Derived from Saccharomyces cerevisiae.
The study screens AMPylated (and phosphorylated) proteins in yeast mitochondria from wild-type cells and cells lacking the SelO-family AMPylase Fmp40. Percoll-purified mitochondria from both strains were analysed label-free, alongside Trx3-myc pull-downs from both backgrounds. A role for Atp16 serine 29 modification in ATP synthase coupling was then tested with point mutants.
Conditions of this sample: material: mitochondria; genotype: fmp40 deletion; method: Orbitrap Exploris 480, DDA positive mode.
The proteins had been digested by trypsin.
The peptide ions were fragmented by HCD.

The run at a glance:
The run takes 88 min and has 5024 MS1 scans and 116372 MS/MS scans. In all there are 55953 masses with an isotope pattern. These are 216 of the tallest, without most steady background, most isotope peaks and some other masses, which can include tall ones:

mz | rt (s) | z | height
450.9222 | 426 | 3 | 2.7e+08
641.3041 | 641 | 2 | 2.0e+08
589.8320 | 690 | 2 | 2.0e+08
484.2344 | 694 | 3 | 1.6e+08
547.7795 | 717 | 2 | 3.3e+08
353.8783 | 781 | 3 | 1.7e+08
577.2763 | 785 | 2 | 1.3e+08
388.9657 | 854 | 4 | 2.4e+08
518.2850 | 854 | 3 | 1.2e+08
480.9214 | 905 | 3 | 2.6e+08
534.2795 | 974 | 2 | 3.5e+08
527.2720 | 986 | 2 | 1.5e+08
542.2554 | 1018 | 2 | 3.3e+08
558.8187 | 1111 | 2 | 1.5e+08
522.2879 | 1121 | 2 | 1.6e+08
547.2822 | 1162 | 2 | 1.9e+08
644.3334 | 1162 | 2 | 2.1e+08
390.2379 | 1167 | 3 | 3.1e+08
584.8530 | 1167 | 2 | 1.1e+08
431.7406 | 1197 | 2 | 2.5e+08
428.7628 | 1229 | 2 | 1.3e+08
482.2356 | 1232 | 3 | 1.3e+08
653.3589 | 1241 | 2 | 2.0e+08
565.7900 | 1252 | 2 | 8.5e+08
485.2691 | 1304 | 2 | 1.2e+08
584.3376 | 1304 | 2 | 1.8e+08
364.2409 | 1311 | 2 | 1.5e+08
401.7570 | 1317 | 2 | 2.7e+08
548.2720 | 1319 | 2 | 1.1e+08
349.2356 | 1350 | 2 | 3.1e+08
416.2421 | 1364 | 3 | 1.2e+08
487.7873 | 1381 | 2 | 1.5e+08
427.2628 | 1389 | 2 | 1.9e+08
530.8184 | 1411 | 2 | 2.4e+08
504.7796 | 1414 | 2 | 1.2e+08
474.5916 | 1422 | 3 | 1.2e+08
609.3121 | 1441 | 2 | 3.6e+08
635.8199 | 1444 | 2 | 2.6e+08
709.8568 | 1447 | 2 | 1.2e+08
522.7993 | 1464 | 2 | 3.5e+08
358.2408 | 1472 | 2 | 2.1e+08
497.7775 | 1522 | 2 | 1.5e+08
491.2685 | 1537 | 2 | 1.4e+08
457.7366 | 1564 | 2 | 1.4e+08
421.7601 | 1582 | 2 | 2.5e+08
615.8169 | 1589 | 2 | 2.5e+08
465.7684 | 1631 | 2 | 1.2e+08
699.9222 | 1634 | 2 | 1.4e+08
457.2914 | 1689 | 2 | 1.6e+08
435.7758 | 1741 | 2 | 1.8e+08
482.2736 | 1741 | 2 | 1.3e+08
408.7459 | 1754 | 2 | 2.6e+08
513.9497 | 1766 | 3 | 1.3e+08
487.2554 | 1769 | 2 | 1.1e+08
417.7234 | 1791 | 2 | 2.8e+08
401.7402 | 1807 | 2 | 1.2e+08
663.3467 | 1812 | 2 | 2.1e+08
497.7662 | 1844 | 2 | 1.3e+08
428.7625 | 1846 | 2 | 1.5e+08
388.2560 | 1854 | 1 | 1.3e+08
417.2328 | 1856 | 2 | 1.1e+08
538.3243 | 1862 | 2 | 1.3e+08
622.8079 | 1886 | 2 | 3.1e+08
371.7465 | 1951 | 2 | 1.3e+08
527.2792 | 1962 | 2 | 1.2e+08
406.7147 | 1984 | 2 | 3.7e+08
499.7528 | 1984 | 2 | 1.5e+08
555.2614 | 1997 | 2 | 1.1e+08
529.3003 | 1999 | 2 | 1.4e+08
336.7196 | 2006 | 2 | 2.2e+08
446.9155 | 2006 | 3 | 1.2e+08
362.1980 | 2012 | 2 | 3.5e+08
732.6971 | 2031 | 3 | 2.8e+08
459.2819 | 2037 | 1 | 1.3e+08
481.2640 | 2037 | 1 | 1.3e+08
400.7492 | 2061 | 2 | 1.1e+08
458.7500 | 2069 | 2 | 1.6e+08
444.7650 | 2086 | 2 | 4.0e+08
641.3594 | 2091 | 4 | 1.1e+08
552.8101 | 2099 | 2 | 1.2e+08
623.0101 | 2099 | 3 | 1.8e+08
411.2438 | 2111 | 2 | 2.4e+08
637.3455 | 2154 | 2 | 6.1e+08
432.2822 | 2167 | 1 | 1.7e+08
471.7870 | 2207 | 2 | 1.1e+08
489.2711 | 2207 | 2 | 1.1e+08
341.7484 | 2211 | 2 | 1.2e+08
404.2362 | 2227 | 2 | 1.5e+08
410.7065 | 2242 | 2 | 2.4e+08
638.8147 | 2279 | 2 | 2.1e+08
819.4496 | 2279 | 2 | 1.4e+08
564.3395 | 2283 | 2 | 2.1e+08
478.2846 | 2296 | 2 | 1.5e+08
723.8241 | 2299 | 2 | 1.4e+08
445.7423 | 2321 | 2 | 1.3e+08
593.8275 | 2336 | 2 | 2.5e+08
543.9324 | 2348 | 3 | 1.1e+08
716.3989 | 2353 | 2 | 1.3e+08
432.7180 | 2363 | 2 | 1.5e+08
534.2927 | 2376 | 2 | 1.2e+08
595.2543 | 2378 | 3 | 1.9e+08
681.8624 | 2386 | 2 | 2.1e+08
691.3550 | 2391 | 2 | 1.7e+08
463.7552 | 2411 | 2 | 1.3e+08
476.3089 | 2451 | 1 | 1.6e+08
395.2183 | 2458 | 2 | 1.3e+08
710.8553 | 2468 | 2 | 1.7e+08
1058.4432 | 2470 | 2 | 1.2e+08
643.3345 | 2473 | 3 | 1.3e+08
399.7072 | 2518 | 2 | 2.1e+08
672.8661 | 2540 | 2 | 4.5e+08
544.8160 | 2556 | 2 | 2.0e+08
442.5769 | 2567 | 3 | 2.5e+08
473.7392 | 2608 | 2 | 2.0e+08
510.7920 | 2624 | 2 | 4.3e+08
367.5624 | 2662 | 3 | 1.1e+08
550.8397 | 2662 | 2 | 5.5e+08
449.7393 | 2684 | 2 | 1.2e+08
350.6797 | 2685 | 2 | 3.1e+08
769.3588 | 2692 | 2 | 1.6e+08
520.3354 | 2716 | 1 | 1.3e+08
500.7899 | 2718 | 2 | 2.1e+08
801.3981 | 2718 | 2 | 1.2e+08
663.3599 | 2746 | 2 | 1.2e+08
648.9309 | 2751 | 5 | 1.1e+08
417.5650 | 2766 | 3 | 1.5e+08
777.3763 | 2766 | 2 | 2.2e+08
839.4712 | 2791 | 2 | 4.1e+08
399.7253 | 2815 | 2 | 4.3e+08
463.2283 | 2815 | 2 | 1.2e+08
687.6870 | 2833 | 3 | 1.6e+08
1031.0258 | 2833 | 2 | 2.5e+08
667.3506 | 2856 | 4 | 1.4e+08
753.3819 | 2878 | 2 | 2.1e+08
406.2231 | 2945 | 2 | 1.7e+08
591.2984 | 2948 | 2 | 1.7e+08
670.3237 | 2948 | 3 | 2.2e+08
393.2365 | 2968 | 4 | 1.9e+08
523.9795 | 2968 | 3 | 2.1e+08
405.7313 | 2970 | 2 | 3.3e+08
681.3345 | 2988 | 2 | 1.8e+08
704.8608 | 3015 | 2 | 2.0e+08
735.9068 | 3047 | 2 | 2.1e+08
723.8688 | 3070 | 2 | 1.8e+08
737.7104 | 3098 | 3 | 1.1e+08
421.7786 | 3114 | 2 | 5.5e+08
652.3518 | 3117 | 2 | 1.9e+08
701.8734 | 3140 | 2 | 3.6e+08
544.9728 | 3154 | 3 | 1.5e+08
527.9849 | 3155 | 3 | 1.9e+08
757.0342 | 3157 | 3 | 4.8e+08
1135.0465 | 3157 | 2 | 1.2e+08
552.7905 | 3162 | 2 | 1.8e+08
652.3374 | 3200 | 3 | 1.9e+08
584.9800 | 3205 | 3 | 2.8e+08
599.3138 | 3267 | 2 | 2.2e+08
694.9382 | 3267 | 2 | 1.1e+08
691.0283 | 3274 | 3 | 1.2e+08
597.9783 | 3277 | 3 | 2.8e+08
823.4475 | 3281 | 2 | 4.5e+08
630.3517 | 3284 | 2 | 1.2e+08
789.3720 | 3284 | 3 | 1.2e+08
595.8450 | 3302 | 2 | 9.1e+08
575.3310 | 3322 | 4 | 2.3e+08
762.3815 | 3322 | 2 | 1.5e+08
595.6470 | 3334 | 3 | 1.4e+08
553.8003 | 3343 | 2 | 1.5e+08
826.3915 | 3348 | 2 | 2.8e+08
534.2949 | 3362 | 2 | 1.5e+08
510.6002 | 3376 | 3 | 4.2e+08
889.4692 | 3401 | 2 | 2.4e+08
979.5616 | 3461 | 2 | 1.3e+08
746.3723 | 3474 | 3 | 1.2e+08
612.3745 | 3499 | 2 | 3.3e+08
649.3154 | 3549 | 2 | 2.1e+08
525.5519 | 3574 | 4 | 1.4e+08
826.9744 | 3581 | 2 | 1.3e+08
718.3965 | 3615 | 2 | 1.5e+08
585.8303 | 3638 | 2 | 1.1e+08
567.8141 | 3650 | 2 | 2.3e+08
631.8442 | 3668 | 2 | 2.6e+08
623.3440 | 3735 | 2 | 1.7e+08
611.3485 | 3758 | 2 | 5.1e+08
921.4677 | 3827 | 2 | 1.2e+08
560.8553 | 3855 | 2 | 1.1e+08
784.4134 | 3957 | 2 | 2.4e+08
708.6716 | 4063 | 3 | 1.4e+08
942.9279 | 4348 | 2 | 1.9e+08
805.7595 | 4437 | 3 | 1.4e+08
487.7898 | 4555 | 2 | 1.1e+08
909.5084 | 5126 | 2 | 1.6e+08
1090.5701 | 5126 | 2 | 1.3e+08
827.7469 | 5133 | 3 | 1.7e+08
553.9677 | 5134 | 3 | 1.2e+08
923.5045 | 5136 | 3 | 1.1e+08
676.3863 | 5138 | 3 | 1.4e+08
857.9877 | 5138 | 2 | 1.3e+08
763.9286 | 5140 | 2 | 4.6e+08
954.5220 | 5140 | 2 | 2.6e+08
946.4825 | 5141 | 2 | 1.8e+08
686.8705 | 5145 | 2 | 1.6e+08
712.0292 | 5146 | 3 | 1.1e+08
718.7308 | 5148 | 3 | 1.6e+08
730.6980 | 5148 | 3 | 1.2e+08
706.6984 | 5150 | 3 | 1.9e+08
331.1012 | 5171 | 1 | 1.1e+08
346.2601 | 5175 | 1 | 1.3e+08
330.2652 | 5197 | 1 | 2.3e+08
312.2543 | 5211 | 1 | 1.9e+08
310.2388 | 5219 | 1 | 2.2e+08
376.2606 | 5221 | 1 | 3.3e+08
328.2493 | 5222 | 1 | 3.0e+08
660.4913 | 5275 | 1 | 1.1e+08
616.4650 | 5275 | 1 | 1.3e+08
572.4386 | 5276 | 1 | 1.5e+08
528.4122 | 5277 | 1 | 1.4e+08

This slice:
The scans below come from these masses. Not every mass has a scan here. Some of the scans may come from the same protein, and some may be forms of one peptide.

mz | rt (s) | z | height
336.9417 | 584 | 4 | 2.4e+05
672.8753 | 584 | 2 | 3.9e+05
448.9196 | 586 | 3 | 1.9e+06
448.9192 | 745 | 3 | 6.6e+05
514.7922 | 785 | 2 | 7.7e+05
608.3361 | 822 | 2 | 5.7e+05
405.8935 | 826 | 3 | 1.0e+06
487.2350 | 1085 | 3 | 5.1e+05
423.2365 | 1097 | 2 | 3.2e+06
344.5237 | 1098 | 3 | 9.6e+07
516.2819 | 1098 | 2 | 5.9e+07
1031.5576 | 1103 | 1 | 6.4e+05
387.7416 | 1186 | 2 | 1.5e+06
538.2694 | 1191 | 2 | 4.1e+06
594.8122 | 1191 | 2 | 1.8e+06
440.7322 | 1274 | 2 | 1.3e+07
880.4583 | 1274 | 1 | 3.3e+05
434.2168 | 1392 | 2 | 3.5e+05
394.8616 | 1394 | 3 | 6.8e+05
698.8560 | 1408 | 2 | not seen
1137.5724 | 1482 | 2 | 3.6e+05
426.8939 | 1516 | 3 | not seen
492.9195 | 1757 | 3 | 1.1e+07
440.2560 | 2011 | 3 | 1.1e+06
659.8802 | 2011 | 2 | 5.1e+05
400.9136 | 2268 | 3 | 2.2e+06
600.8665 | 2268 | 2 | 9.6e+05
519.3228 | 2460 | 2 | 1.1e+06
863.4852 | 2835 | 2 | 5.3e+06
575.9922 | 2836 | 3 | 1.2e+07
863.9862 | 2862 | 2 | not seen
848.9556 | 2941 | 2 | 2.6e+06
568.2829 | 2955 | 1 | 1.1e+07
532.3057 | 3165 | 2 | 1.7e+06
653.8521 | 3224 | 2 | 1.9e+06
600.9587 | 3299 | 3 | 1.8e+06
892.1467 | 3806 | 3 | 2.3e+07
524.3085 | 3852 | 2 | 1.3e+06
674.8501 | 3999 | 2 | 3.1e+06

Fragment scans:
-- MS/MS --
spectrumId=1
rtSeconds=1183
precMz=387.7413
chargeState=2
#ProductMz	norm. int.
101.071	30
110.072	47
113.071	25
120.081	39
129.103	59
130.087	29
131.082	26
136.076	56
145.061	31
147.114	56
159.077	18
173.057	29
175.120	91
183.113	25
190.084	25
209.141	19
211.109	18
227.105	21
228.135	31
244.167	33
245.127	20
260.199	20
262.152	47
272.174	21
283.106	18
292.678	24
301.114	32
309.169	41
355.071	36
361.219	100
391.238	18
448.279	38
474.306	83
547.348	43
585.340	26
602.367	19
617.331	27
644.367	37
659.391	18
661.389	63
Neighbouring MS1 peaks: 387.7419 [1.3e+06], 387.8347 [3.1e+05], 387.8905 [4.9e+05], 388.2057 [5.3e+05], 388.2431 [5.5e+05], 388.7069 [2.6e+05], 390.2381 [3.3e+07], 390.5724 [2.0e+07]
Likeliest peptide: LNVSTIK
Assignment confidence: confident
Matched peaks: 661.39 (y6), 129.10 (y1-18), 147.11 (y1), 547.35 (y5), 448.28 (y4), 644.37 (y6-17), 228.14 (b2), 130.09 (y1-17), 260.20 (y2), 211.11 (b2-17)

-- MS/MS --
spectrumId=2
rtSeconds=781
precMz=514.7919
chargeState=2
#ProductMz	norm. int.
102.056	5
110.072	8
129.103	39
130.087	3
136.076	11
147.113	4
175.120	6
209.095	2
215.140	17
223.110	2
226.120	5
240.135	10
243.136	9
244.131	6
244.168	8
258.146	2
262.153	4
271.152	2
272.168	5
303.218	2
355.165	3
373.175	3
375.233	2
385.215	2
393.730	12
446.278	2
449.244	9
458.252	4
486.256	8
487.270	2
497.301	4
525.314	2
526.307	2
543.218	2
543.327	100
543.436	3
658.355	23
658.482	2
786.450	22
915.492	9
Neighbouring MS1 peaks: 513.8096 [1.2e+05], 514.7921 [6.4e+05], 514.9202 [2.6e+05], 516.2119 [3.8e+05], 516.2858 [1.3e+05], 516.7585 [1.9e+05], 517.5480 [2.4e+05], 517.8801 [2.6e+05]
Likeliest peptide: IEKDPALSR
Assignment confidence: confident
Matched peaks: 543.33 (y5), 658.36 (y6), 786.45 (y7), 215.14 (a2), 393.73 (y7^2+), 240.14 (EK-18 internal), 915.49 (y8), 243.14 (b2), 449.24 (y8-18^2+), 486.26 (b4), 175.12 (y1), 244.13 (KD internal), 102.06 (E immonium), 272.17 (y5^2+), 458.25 (y8^2+), 262.15 (y2), 373.18 (EKD internal), 355.17 (EKD-18 internal), 446.28 (y4), 385.22 (y7-17^2+), 525.31 (y5-18), 258.15 (EK internal), 526.31 (y5-17), 375.23 (y3)

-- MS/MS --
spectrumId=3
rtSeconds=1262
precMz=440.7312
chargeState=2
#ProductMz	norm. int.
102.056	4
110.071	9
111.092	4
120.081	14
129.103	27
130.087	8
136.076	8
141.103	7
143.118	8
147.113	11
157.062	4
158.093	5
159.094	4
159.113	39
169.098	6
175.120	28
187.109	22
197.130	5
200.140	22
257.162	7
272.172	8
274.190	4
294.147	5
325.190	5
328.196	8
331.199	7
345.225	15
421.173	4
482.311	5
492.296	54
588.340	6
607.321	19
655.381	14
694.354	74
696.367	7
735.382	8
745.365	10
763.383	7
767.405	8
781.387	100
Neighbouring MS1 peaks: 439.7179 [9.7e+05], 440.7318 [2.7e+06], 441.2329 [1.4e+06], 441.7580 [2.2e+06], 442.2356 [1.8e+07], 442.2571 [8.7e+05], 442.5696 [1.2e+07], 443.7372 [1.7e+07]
Likeliest peptide: VSSDFAVR
Assignment confidence: confident
Matched peaks: 781.39 (y7), 694.35 (y6), 492.30 (y4), 159.11 (a2), 175.12 (y1), 187.11 (b2), 607.32 (y5), 345.23 (y3), 120.08 (F immonium), 328.20 (y3-17), 763.38 (y7-18), 257.16 (y2-17), 169.10 (b2-18), 158.09 (y1-17), 274.19 (y2), 421.17 (SDFA internal)

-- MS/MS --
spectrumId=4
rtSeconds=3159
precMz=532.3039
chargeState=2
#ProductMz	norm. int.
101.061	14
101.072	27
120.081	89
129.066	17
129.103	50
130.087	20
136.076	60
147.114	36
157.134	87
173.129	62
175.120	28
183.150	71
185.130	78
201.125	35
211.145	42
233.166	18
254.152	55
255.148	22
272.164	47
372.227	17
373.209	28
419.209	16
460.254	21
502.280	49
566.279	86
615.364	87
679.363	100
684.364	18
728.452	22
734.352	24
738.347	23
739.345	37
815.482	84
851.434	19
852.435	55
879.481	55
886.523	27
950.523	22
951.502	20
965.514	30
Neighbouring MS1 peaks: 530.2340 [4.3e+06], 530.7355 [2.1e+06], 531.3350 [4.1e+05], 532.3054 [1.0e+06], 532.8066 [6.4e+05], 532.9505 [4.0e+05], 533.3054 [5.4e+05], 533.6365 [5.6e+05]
Likeliest peptide: LASILFM[+15.9949]PR
Assignment confidence: confident
Matched peaks: 679.36 (y5), 120.08 (F immonium), 157.13 (a2), 615.36 (y5-64), 566.28 (y4), 815.48 (y7-64), 185.13 (b2), 173.13 (SI-28 internal), 254.15 (b3-18), 879.48 (y7), 502.28 (y4-64), 272.16 (b3), 201.13 (SI internal), 175.12 (y1), 886.52 (y8-64), 728.45 (y6-64), 255.15 (y2-17), 950.52 (y8), 419.21 (y3)

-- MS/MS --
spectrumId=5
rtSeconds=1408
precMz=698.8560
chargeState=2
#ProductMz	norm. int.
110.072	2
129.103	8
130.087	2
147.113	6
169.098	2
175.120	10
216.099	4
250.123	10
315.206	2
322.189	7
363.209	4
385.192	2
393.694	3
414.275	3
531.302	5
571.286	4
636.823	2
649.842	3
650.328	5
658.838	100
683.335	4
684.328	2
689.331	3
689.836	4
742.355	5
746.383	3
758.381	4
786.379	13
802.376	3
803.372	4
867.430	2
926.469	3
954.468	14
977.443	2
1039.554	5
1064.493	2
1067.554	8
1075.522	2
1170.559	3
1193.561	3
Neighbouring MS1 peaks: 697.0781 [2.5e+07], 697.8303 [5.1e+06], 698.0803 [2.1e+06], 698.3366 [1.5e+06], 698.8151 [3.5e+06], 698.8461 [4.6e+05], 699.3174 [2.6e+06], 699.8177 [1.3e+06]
Likeliest peptide: LTDSLGHHVDFR
Assignment confidence: probable
Matched peaks: 175.12 (y1), 1067.55 (y9), 322.19 (y2), 867.43 (y7), 1075.52 (b10), 110.07 (H immonium)

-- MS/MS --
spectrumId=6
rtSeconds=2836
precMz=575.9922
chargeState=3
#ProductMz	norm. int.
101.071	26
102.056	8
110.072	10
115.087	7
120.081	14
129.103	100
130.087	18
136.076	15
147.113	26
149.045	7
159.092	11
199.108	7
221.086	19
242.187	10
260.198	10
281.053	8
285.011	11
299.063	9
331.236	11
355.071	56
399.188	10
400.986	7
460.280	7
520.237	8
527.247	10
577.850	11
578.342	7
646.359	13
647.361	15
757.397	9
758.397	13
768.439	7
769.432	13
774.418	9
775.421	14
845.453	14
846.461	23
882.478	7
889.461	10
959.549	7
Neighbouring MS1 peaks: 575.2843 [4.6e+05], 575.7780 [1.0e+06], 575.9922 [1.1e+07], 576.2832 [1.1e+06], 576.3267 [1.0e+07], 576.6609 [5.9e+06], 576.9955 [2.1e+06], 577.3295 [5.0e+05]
Likeliest peptide: IKPTAEQLAQWEALK
Assignment confidence: confident
Matched peaks: 129.10 (y1-18), 147.11 (y1), 101.07 (Q immonium), 130.09 (y1-17), 845.45 (y7), 646.36 (y5), 331.24 (y3), 159.09 (W immonium), 260.20 (y2), 399.19 (PTAE internal), 242.19 (b2), 527.25 (PTAEQ internal), 757.40 (y6-17), 774.42 (y6), 102.06 (E immonium), 460.28 (y4)

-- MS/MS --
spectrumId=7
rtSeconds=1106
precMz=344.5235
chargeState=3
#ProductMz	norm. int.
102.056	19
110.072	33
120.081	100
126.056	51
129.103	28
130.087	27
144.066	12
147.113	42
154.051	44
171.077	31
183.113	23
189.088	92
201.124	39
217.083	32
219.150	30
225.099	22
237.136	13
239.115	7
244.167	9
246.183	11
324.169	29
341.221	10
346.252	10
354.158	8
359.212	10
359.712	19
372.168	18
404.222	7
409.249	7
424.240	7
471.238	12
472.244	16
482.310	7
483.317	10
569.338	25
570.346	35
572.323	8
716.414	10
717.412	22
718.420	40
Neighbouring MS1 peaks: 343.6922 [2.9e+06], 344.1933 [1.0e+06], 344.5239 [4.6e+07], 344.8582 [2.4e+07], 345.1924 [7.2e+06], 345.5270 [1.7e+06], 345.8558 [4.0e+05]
Likeliest peptide: SEVFSHVVK
Assignment confidence: confident
Matched peaks: 120.08 (F immonium), 189.09 (a2), 147.11 (y1), 110.07 (H immonium), 217.08 (b2), 324.17 (SHV internal), 129.10 (y1-18), 130.09 (y1-17), 569.34 (y5), 102.06 (E immonium), 372.17 (FSH internal), 471.24 (VFSH internal), 246.18 (y2), 716.41 (y6), 354.16 (FSH-18 internal), 482.31 (y4)

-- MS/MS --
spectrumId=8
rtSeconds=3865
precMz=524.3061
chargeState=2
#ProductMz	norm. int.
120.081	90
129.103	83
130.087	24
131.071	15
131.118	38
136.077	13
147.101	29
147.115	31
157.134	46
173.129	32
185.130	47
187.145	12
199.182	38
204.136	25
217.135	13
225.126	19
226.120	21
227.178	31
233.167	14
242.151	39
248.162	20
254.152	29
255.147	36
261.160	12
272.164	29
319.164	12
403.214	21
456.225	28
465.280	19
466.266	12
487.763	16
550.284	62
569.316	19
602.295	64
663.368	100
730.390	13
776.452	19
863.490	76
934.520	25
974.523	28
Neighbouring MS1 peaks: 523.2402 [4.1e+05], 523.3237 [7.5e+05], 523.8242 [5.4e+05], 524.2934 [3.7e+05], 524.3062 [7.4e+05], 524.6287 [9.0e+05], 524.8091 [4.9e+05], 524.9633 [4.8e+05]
Relative to scan 4, the neutral mass is about 16.00 Da lighter. Recurring here: that scan's b2 and b3. Moved by the same mass: scan 4's y3 to 403.21, y4 to 550.28, y5 to 663.37, y7 to 863.49, y8 to 934.52.
Likeliest peptide: LASILFMPR
Assignment confidence: confident
Matched peaks: 663.37 (y5), 120.08 (F immonium), 863.49 (y7), 550.28 (y4), 185.13 (b2), 157.13 (a2), 199.18 (IL-28 internal), 255.15 (y2-17), 227.18 (IL internal), 272.16 (b3), 254.15 (b3-18), 934.52 (y8), 403.21 (y3), 776.45 (b7), 233.17 (LF-28 internal), 261.16 (LF internal)

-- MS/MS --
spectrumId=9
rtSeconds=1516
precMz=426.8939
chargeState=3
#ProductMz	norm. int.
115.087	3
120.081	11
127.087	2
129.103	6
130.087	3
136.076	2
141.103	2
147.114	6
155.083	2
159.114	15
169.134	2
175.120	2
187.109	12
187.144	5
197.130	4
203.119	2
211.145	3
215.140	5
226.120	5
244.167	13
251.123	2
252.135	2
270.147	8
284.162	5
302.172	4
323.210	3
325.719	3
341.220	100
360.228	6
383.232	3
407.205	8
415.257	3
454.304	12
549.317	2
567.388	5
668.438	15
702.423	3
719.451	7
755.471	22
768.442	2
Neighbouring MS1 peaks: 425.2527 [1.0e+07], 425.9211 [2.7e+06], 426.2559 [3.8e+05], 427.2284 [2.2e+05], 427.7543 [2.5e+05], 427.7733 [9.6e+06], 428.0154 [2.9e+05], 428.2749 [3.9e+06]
Likeliest peptide: RSYPPEFINR
Assignment confidence: probable
Matched peaks: 120.08 (F immonium), 407.21 (b3), 136.08 (Y immonium), 175.12 (y1), 549.32 (y4)

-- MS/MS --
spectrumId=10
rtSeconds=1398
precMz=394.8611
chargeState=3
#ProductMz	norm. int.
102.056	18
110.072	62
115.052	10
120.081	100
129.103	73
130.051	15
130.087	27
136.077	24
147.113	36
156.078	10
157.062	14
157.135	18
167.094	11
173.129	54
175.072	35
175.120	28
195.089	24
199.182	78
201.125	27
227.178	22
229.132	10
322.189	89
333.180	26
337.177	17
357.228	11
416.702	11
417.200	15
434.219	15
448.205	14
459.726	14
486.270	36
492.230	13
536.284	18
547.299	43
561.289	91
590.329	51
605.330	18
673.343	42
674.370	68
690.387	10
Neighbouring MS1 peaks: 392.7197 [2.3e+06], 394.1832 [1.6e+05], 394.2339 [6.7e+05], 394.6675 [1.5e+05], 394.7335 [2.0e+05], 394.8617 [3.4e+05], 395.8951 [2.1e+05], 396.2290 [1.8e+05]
Likeliest peptide: DSLGHHVDFR
Assignment confidence: confident
Matched peaks: 120.08 (F immonium), 322.19 (y2), 110.07 (H immonium), 673.34 (y5), 175.07 (a2), 175.12 (y1), 536.28 (y4), 337.18 (y5^2+), 434.22 (y7^2+), 492.23 (b5-18)

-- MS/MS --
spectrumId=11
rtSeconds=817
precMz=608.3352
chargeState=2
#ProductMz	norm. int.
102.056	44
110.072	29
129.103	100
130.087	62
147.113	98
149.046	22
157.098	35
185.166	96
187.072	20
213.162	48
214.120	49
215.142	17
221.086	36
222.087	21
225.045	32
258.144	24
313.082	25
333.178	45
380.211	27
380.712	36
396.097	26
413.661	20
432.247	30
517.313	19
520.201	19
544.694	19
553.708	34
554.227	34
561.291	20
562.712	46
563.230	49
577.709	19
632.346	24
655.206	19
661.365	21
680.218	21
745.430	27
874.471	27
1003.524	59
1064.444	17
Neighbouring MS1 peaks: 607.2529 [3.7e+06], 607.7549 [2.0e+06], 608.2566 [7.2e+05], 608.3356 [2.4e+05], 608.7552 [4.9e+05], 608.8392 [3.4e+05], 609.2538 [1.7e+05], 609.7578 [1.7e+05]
Likeliest peptide: VLEEIDKANGK
Assignment confidence: confident
Matched peaks: 129.10 (y1-18), 147.11 (y1), 185.17 (a2), 130.09 (y1-17), 1003.52 (y9), 213.16 (b2), 102.06 (E immonium), 745.43 (y7), 874.47 (y8), 632.35 (y6), 517.31 (y5)

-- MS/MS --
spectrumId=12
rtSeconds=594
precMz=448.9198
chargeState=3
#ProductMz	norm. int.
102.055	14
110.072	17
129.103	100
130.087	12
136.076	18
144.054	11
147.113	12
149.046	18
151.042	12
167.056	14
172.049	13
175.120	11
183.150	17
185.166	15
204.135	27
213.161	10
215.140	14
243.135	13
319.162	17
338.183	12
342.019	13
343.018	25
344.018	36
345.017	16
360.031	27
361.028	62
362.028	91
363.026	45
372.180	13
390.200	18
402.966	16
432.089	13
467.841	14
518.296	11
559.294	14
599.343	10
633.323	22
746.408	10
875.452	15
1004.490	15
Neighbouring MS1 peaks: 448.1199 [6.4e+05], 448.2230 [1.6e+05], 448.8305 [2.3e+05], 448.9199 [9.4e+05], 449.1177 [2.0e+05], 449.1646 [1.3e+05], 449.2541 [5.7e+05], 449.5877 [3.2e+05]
Likeliest peptide: KVLEEIDKAN[+0.9840]GK
Assignment confidence: confident
Matched peaks: 129.10 (y1-18), 204.14 (y2), 633.32 (y6), 390.20 (y4), 319.16 (y3), 875.45 (y8), 1004.49 (y9), 102.06 (E immonium), 559.29 (y10^2+), 372.18 (LEE internal), 147.11 (y1), 130.09 (y1-17), 518.30 (y5), 746.41 (y7), 599.34 (b5)

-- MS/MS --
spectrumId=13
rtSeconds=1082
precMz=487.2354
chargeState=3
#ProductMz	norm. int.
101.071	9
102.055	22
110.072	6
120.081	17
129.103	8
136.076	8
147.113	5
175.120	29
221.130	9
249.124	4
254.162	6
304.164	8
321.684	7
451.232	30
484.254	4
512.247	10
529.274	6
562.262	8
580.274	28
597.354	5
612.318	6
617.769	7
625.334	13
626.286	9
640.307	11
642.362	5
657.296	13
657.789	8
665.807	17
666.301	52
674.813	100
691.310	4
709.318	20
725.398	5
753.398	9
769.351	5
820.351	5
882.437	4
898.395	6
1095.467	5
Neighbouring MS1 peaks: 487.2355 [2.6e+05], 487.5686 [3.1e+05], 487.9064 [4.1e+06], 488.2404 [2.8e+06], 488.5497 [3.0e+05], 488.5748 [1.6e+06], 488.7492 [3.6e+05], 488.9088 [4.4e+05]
Likeliest peptide: ETPRLQENDSN[+0.9840]R
Assignment confidence: unlikely
Alternative assignments: ETPRLQEN[+0.9840]DSNR - unlikely; ETPRLQENDSNR isolated at M+1 - unlikely
A deamidated peptide is hard to tell from a heavier isotope of the unmodified one.
Matched peaks for the leading candidate: 175.12 (y1), 102.06 (a1), 657.30 (y11-17^2+), 101.07 (Q immonium), 725.40 (b6), 484.25 (b4)

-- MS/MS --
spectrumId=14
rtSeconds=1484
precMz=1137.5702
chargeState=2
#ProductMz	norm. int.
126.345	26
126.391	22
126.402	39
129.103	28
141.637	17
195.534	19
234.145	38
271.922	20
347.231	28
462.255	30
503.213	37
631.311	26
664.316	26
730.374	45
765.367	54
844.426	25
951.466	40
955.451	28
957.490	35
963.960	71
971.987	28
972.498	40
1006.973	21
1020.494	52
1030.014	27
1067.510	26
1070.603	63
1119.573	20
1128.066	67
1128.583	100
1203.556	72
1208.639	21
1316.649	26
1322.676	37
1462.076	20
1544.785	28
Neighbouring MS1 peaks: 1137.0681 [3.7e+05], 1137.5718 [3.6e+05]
Likeliest peptide: SKDGDKVNLLHDSVTSDDISK isolated at M+1
Assignment confidence: confident
Matched peaks: 1203.56 (y11), 963.96 (b18^2+), 1128.07 (precursor-18^2+), 1070.60 (b10), 765.37 (y7), 1020.49 (b19^2+), 730.37 (b7), 951.47 (y9), 234.15 (y2), 503.21 (b5), 1322.68 (b12), 957.49 (b9), 462.26 (y4), 955.45 (b18-17^2+), 347.23 (y3), 129.10 (y1-18), 971.99 (y18^2+), 1316.65 (y12), 664.32 (y6), 631.31 (b6), 844.43 (b8)

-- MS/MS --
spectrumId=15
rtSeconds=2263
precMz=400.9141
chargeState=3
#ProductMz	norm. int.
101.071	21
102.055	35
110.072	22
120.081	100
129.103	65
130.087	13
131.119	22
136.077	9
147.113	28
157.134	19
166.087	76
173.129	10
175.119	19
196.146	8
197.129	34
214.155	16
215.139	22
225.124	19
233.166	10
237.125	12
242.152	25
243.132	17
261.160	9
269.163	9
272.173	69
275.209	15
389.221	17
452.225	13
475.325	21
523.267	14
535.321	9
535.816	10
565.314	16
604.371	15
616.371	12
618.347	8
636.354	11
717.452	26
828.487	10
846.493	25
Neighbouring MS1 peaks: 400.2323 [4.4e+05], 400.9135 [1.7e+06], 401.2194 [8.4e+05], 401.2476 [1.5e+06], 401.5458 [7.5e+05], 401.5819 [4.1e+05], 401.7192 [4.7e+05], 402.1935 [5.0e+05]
Likeliest peptide: IQIELESLKK
Assignment confidence: confident
Matched peaks: 129.10 (y1-18), 102.06 (E immonium), 147.11 (y1), 717.45 (y6), 242.15 (b2), 846.49 (y7), 475.33 (y4), 101.07 (Q immonium), 225.12 (b2-17), 214.16 (a2), 275.21 (y2), 604.37 (y5), 130.09 (y1-17), 535.82 (y9-17^2+), 828.49 (y7-18), 535.32 (y9-18^2+)

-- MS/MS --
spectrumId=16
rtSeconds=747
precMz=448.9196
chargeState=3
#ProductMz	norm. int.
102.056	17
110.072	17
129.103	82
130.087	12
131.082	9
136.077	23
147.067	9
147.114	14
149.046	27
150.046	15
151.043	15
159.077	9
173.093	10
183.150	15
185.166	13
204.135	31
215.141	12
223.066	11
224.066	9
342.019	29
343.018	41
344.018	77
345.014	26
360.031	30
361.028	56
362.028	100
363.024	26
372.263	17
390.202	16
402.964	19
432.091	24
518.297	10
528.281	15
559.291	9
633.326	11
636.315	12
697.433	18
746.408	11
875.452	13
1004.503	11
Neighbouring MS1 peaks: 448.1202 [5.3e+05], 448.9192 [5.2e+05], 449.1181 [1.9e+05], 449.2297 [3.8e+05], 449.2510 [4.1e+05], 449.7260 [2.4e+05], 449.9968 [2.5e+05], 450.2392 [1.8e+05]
Same precursor as scan 12, but 3 min later. Shared peaks include that scan's y2, y4, y5, y6, y7, y8, y9 and y10^2+.
Likeliest peptide: KVLEEIDKAN[+0.9840]GK
Assignment confidence: probable
Matched peaks: 129.10 (y1-18), 204.14 (y2), 102.06 (E immonium), 390.20 (y4), 147.11 (y1), 875.45 (y8), 130.09 (y1-17), 1004.50 (y9), 746.41 (y7), 633.33 (y6), 518.30 (y5), 559.29 (y10^2+)

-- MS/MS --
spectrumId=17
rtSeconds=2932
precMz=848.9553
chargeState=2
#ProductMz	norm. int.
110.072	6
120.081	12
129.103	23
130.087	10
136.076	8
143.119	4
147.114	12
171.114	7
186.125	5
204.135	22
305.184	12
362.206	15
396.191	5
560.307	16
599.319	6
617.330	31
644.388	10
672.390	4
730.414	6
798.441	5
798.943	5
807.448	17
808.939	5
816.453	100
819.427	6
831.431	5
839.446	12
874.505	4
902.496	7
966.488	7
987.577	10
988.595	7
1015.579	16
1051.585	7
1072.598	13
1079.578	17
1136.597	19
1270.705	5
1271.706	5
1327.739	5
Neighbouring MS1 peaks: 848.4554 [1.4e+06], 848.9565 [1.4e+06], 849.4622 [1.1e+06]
Likeliest peptide: RPIASFM[+15.9949]FLGPTGTGK isolated at M+1
Assignment confidence: confident
Matched peaks: 816.45 (precursor-64^2+), 617.33 (y7), 129.10 (y1-18), 204.14 (y2), 1136.60 (b10), 1079.58 (b9), 1015.58 (b9-64), 560.31 (y6), 362.21 (y4), 1072.60 (b10-64), 839.45 (precursor-18^2+), 305.18 (y3), 147.11 (y1), 120.08 (F immonium), 644.39 (a6), 130.09 (y1-17), 902.50 (b8-64), 966.49 (b8), 171.11 (LG internal), 1051.59 (a9), 730.41 (y8), 819.43 (b7), 599.32 (y7-18), 186.13 (y2-18), 1271.71 (b12-64 isotope), 1270.71 (b12-64), 672.39 (b6), 143.12 (LG-28 internal)

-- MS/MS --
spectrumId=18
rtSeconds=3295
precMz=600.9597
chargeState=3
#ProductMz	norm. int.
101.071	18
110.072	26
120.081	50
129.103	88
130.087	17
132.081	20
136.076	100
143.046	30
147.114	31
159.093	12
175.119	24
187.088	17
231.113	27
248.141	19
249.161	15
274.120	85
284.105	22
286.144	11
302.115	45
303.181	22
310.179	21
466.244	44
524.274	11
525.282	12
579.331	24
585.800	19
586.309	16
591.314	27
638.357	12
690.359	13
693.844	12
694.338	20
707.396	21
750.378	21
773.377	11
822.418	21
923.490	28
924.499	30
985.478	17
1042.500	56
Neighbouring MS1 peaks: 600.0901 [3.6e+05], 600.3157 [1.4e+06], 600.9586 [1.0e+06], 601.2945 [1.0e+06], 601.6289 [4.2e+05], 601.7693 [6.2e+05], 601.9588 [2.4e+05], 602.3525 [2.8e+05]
Likeliest peptide: DWLTDKGYDQLYGAR
Assignment confidence: confident
Matched peaks: 136.08 (Y immonium), 274.12 (a2), 1042.50 (y9), 302.12 (b2), 466.24 (y4), 579.33 (y5), 175.12 (y1), 303.18 (y3), 284.11 (b2-18), 750.38 (y13^2+), 707.40 (y6), 822.42 (y7), 585.80 (y10^2+), 101.07 (Q immonium), 985.48 (y8), 690.36 (y6-17), 159.09 (W immonium), 693.84 (y12^2+)

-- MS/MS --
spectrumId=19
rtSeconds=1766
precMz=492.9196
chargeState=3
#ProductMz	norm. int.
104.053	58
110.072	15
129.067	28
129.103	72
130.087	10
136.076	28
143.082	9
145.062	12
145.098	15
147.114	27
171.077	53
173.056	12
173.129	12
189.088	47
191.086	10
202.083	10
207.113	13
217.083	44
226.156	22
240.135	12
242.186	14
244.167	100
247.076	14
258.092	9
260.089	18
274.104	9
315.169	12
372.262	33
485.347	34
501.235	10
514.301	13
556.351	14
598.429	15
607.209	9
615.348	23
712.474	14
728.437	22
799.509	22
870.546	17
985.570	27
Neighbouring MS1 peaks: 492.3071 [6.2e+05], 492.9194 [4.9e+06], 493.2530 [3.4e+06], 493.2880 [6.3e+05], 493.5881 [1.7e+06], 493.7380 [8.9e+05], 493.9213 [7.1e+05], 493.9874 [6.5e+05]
Likeliest peptide: TDGSMDASNILKPK
Assignment confidence: confident
Matched peaks: 244.17 (y2), 129.10 (y1-18), 104.05 (M immonium), 189.09 (a2), 217.08 (b2), 485.35 (y4), 372.26 (y3), 985.57 (y9), 147.11 (y1), 226.16 (y2-18), 799.51 (y7), 260.09 (DGS internal), 870.55 (y8), 598.43 (y5), 712.47 (y6), 242.19 (LK internal), 247.08 (MD internal), 173.06 (DG internal), 145.06 (GS internal), 315.17 (SNI internal), 202.08 (SN internal), 130.09 (y1-17), 607.21 (b6), 274.10 (b3)

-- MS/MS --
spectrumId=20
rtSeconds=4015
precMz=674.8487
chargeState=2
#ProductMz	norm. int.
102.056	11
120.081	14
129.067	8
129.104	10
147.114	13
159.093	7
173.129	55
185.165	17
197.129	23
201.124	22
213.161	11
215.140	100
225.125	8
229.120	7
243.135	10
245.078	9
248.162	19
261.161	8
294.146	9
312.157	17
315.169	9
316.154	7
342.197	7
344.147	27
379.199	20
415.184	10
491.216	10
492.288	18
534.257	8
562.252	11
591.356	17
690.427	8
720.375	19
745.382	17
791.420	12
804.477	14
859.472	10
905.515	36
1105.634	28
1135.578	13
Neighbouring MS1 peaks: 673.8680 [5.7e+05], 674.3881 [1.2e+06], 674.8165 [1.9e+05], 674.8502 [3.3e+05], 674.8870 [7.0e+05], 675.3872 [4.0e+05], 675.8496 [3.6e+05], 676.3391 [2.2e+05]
Likeliest peptide: SLDELAPLMMTK
Assignment confidence: confident
Matched peaks: 173.13 (a2), 201.12 (b2), 379.20 (y3), 720.38 (y6), 248.16 (y2), 147.11 (y1), 791.42 (y7), 102.06 (E immonium), 129.10 (y1-18), 316.15 (b3)
Probably mixed in: EISLTNVVLMTK [z=2] - 243.14 (b2), 492.29 (y4), 591.36 (y5), 690.43 (y6), 905.52 (y8), 1105.63 (y10)

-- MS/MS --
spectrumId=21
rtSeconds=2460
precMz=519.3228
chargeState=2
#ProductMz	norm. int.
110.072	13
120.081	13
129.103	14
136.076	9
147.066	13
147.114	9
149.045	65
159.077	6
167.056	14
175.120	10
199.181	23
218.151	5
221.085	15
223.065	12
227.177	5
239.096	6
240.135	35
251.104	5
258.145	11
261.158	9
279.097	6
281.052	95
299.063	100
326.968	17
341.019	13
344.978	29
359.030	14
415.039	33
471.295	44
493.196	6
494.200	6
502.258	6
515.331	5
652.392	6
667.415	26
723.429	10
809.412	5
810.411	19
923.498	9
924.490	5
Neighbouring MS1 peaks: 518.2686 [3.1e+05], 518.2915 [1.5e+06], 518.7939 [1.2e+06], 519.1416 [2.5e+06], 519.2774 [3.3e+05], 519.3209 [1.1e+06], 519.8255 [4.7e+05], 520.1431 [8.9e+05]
Likeliest peptide: ASVIPVPLNK
Assignment confidence: confident
Matched peaks: 471.30 (y4), 240.14 (b3-18), 667.42 (y6), 129.10 (y1-18), 258.15 (b3), 261.16 (y2), 147.11 (y1), 159.08 (b2)

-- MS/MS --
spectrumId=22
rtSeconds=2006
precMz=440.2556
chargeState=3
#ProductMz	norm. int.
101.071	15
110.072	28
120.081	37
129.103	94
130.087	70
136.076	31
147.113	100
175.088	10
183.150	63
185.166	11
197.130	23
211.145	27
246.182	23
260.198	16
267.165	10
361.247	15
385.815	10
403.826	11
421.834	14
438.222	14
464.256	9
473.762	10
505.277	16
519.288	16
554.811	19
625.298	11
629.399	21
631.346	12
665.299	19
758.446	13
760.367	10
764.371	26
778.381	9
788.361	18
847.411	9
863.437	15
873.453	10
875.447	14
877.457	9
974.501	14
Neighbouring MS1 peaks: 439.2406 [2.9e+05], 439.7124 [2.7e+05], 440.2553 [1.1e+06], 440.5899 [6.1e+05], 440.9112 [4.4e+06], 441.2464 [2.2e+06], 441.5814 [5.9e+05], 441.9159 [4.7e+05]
Likeliest peptide: PLVGGHEGAGVVVK
Assignment confidence: confident
Matched peaks: 147.11 (y1), 129.10 (y1-18), 130.09 (y1-17), 183.15 (a2), 110.07 (H immonium), 211.15 (b2), 246.18 (y2), 629.40 (y7), 554.81 (y12^2+), 505.28 (y11^2+), 974.50 (b11), 438.22 (b10^2+), 875.45 (b10), 758.45 (y8)

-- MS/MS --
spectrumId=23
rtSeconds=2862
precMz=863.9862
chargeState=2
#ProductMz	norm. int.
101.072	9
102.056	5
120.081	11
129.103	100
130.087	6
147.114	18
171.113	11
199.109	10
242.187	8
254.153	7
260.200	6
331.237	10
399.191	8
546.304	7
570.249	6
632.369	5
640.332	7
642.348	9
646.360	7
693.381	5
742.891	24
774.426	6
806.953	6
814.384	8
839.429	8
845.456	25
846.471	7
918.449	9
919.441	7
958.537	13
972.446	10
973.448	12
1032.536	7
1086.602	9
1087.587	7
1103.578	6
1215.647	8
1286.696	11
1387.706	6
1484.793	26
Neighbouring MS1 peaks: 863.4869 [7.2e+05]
Likeliest peptide: IKPTAEQLAQWEALK isolated at M+1
Assignment confidence: confident
Matched peaks: 129.10 (y1-18), 1484.79 (y13), 845.46 (y7), 742.89 (y13^2+), 147.11 (y1), 958.54 (y8), 171.11 (PT-28 internal), 1286.70 (y11), 331.24 (y3), 199.11 (PT internal), 101.07 (Q immonium), 1086.60 (y9), 242.19 (b2), 399.19 (PTAE internal), 1215.65 (y10), 646.36 (y5), 640.33 (PTAEQL internal), 130.09 (y1-17), 260.20 (y2), 774.43 (y6), 806.95 (y14^2+), 1387.71 (y12), 102.06 (E immonium)

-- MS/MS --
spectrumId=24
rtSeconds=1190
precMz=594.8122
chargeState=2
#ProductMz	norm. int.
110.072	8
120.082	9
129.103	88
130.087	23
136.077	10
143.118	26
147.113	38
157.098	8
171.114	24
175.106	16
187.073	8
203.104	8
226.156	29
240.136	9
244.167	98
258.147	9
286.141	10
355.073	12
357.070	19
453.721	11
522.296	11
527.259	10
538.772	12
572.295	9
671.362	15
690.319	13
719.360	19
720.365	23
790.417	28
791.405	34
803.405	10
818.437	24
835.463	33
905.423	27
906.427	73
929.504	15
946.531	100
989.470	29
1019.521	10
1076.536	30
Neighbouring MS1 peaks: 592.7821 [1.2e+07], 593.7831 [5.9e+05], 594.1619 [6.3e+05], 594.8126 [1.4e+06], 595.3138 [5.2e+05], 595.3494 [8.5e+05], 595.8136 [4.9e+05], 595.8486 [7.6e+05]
Likeliest peptide: LGIDAGEEKEK
Assignment confidence: likely
Matched peaks: 129.10 (y1-18), 147.11 (y1), 905.42 (y8), 143.12 (a2), 171.11 (b2), 130.09 (y1-17), 719.36 (y6), 258.15 (y2-18)

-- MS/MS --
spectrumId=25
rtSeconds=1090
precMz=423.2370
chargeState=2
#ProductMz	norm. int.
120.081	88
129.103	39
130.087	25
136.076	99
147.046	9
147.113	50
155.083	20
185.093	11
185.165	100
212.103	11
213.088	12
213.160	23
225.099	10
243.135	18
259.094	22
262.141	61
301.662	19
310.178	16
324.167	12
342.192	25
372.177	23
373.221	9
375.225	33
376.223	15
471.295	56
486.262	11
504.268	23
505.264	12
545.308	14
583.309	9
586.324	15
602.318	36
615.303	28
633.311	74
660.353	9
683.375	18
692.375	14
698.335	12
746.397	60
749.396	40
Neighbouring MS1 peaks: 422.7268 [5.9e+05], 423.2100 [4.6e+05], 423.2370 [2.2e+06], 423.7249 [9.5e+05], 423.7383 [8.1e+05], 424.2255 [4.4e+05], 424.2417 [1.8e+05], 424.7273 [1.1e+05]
Compared with scan 11, this peptide measures about 370.20 Da lighter. Recurring here: that scan's b2 and y1. Moved by the same mass: that scan's y6 to 262.14 (y2 here), y7 to 375.23 (y3 here), y8 to 504.27 (y4 here).
Likeliest peptide: VLEEIDK
Assignment confidence: confident
Matched peaks: 185.17 (a2), 633.31 (y5), 262.14 (y2), 746.40 (y6), 147.11 (y1), 129.10 (y1-18), 375.23 (y3), 615.30 (y5-18), 130.09 (y1-17), 213.16 (b2), 372.18 (LEE internal), 504.27 (y4), 259.09 (EE internal), 243.14 (LE internal), 486.26 (y4-18)
Probably mixed in: PGFTAPTR [z=2] - 155.08 (b2), 373.22 (y3), 545.31 (y5), 692.38 (y6), 749.40 (y7)

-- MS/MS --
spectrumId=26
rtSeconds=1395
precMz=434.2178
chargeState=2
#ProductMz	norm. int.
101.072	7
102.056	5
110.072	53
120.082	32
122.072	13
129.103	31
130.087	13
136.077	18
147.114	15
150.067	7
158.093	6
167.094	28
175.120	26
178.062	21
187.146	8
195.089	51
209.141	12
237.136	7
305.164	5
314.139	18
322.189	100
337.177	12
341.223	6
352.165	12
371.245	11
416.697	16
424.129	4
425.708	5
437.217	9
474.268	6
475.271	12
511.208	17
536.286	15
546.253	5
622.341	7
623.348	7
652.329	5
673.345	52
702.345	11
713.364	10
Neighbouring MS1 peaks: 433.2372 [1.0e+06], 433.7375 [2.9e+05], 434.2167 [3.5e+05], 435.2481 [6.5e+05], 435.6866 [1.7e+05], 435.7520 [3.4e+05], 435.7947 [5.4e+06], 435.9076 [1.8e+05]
Against scan 10, this peptide measures about 315.14 Da lighter. The two peak together, so the shorter may have broken off the longer in the ion source. Shared peaks include scan 10's y1, y2, y4, y5 and y5^2+.
Likeliest peptide: GHHVDFR
Assignment confidence: confident
Matched peaks: 322.19 (y2), 110.07 (H immonium), 673.35 (y5), 195.09 (b2), 120.08 (F immonium), 167.09 (a2), 175.12 (y1), 314.14 (b3-18), 536.29 (y4), 352.17 (HVD internal), 337.18 (y5^2+), 209.14 (HV-28 internal), 437.22 (y3), 237.14 (HV internal), 158.09 (y1-17), 425.71 (precursor-17^2+), 305.16 (y2-17)

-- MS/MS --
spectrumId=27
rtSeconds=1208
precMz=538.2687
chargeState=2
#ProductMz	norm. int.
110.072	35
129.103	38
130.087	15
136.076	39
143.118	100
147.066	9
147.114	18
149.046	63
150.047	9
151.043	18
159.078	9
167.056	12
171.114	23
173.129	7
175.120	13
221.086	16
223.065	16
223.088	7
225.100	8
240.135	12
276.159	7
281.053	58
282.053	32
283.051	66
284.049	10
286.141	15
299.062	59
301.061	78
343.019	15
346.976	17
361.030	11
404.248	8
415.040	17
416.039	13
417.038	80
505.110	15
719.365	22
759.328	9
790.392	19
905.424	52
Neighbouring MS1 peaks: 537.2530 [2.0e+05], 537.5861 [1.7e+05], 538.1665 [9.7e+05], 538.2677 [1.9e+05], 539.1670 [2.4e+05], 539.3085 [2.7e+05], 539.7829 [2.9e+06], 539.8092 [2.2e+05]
Likeliest peptide: GIDAGEEKEK
Assignment confidence: confident
Matched peaks: 143.12 (a2), 905.42 (y8), 129.10 (y1-18), 171.11 (b2), 719.37 (y6), 790.39 (y7), 147.11 (y1), 130.09 (y1-17), 286.14 (b3), 404.25 (y3), 276.16 (y2)

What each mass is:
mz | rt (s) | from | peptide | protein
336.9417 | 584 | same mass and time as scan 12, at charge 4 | KVLEEIDKAN[+0.9840]GK | HSP78
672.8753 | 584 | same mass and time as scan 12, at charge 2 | KVLEEIDKAN[+0.9840]GK | HSP78
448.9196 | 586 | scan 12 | KVLEEIDKAN[+0.9840]GK | HSP78
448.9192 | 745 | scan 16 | KVLEEIDKAN[+0.9840]GK | HSP78
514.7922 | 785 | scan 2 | IEKDPALSR | HSP78
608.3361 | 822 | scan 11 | VLEEIDKANGK | HSP78
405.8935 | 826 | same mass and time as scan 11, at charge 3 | VLEEIDKANGK | HSP78
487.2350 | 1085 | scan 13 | ETPRLQENDSN[+0.9840]R (only a guess) | YSC83, if the peptide is right
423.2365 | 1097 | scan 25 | VLEEIDK | HSP78
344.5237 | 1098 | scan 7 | SEVFSHVVK | ADH3
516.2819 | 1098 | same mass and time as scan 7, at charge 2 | SEVFSHVVK | ADH3
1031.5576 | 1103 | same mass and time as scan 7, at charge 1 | SEVFSHVVK | ADH3
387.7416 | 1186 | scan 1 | LNVSTIK | YSC83
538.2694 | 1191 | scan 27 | GIDAGEEKEK | ADH3
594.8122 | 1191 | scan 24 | LGIDAGEEKEK (uncertain) | ADH3, if the peptide is right
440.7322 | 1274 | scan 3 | VSSDFAVR | RSM7
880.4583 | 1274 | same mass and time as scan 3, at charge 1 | VSSDFAVR | RSM7
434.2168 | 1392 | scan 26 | GHHVDFR | HSP78
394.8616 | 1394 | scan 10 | DSLGHHVDFR | HSP78
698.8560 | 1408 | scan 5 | LTDSLGHHVDFR | HSP78
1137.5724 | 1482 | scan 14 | SKDGDKVNLLHDSVTSDDISK isolated at M+1 | HSP78
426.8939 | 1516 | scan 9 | RSYPPEFINR | HSP78
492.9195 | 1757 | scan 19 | TDGSMDASNILKPK | HSP78
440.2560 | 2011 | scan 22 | PLVGGHEGAGVVVK | ADH3
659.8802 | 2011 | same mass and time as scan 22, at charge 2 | PLVGGHEGAGVVVK | ADH3
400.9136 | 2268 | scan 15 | IQIELESLKK | HSP78
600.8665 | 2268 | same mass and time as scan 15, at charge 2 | IQIELESLKK | HSP78
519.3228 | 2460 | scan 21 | ASVIPVPLNK | RSM7
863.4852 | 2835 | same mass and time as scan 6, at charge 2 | IKPTAEQLAQWEALK | RSM7
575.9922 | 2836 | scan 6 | IKPTAEQLAQWEALK | RSM7
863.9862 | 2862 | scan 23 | IKPTAEQLAQWEALK isolated at M+1 | RSM7
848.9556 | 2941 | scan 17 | RPIASFM[+15.9949]FLGPTGTGK isolated at M+1 | HSP78
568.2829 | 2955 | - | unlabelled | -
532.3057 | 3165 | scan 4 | LASILFM[+15.9949]PR | YSC83
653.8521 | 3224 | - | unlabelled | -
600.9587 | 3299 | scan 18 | DWLTDKGYDQLYGAR | HSP78
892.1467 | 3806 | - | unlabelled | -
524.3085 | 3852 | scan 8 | LASILFMPR | YSC83
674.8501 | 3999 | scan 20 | SLDELAPLMMTK | RSM7

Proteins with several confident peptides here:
- Scans 1, 4 and 8: 2 peptides of UPF0744 protein YSC83 (YSC83, P32792). These scans cover residues 177-185 and 266-272 of its 385 residues. Scan 13 may belong here too.
- Scans 2, 5, 9, 10, 11, 12, 14, 15, 16, 17, 18, 19, 25 and 26: 13 peptides of Heat shock protein 78, mitochondrial (HSP78, P33416). These scans cover residues 198-209, 226-239, 258-266, 357-366, 454-474, 532-547, 635-646, 687-696 and 741-755 of its 811 residues.
- Scans 3, 6, 20, 21 and 23: 4 peptides of Small ribosomal subunit protein uS7m (RSM7, P47150). These scans cover residues 88-102, 156-167, 176-185 and 204-211 of its 247 residues.
- Scans 7, 22 and 27: 3 peptides of Alcohol dehydrogenase 3, mitochondrial (ADH3, P07246). These scans cover residues 89-102, 227-236 and 306-314 of its 375 residues. Scan 24 may belong here too.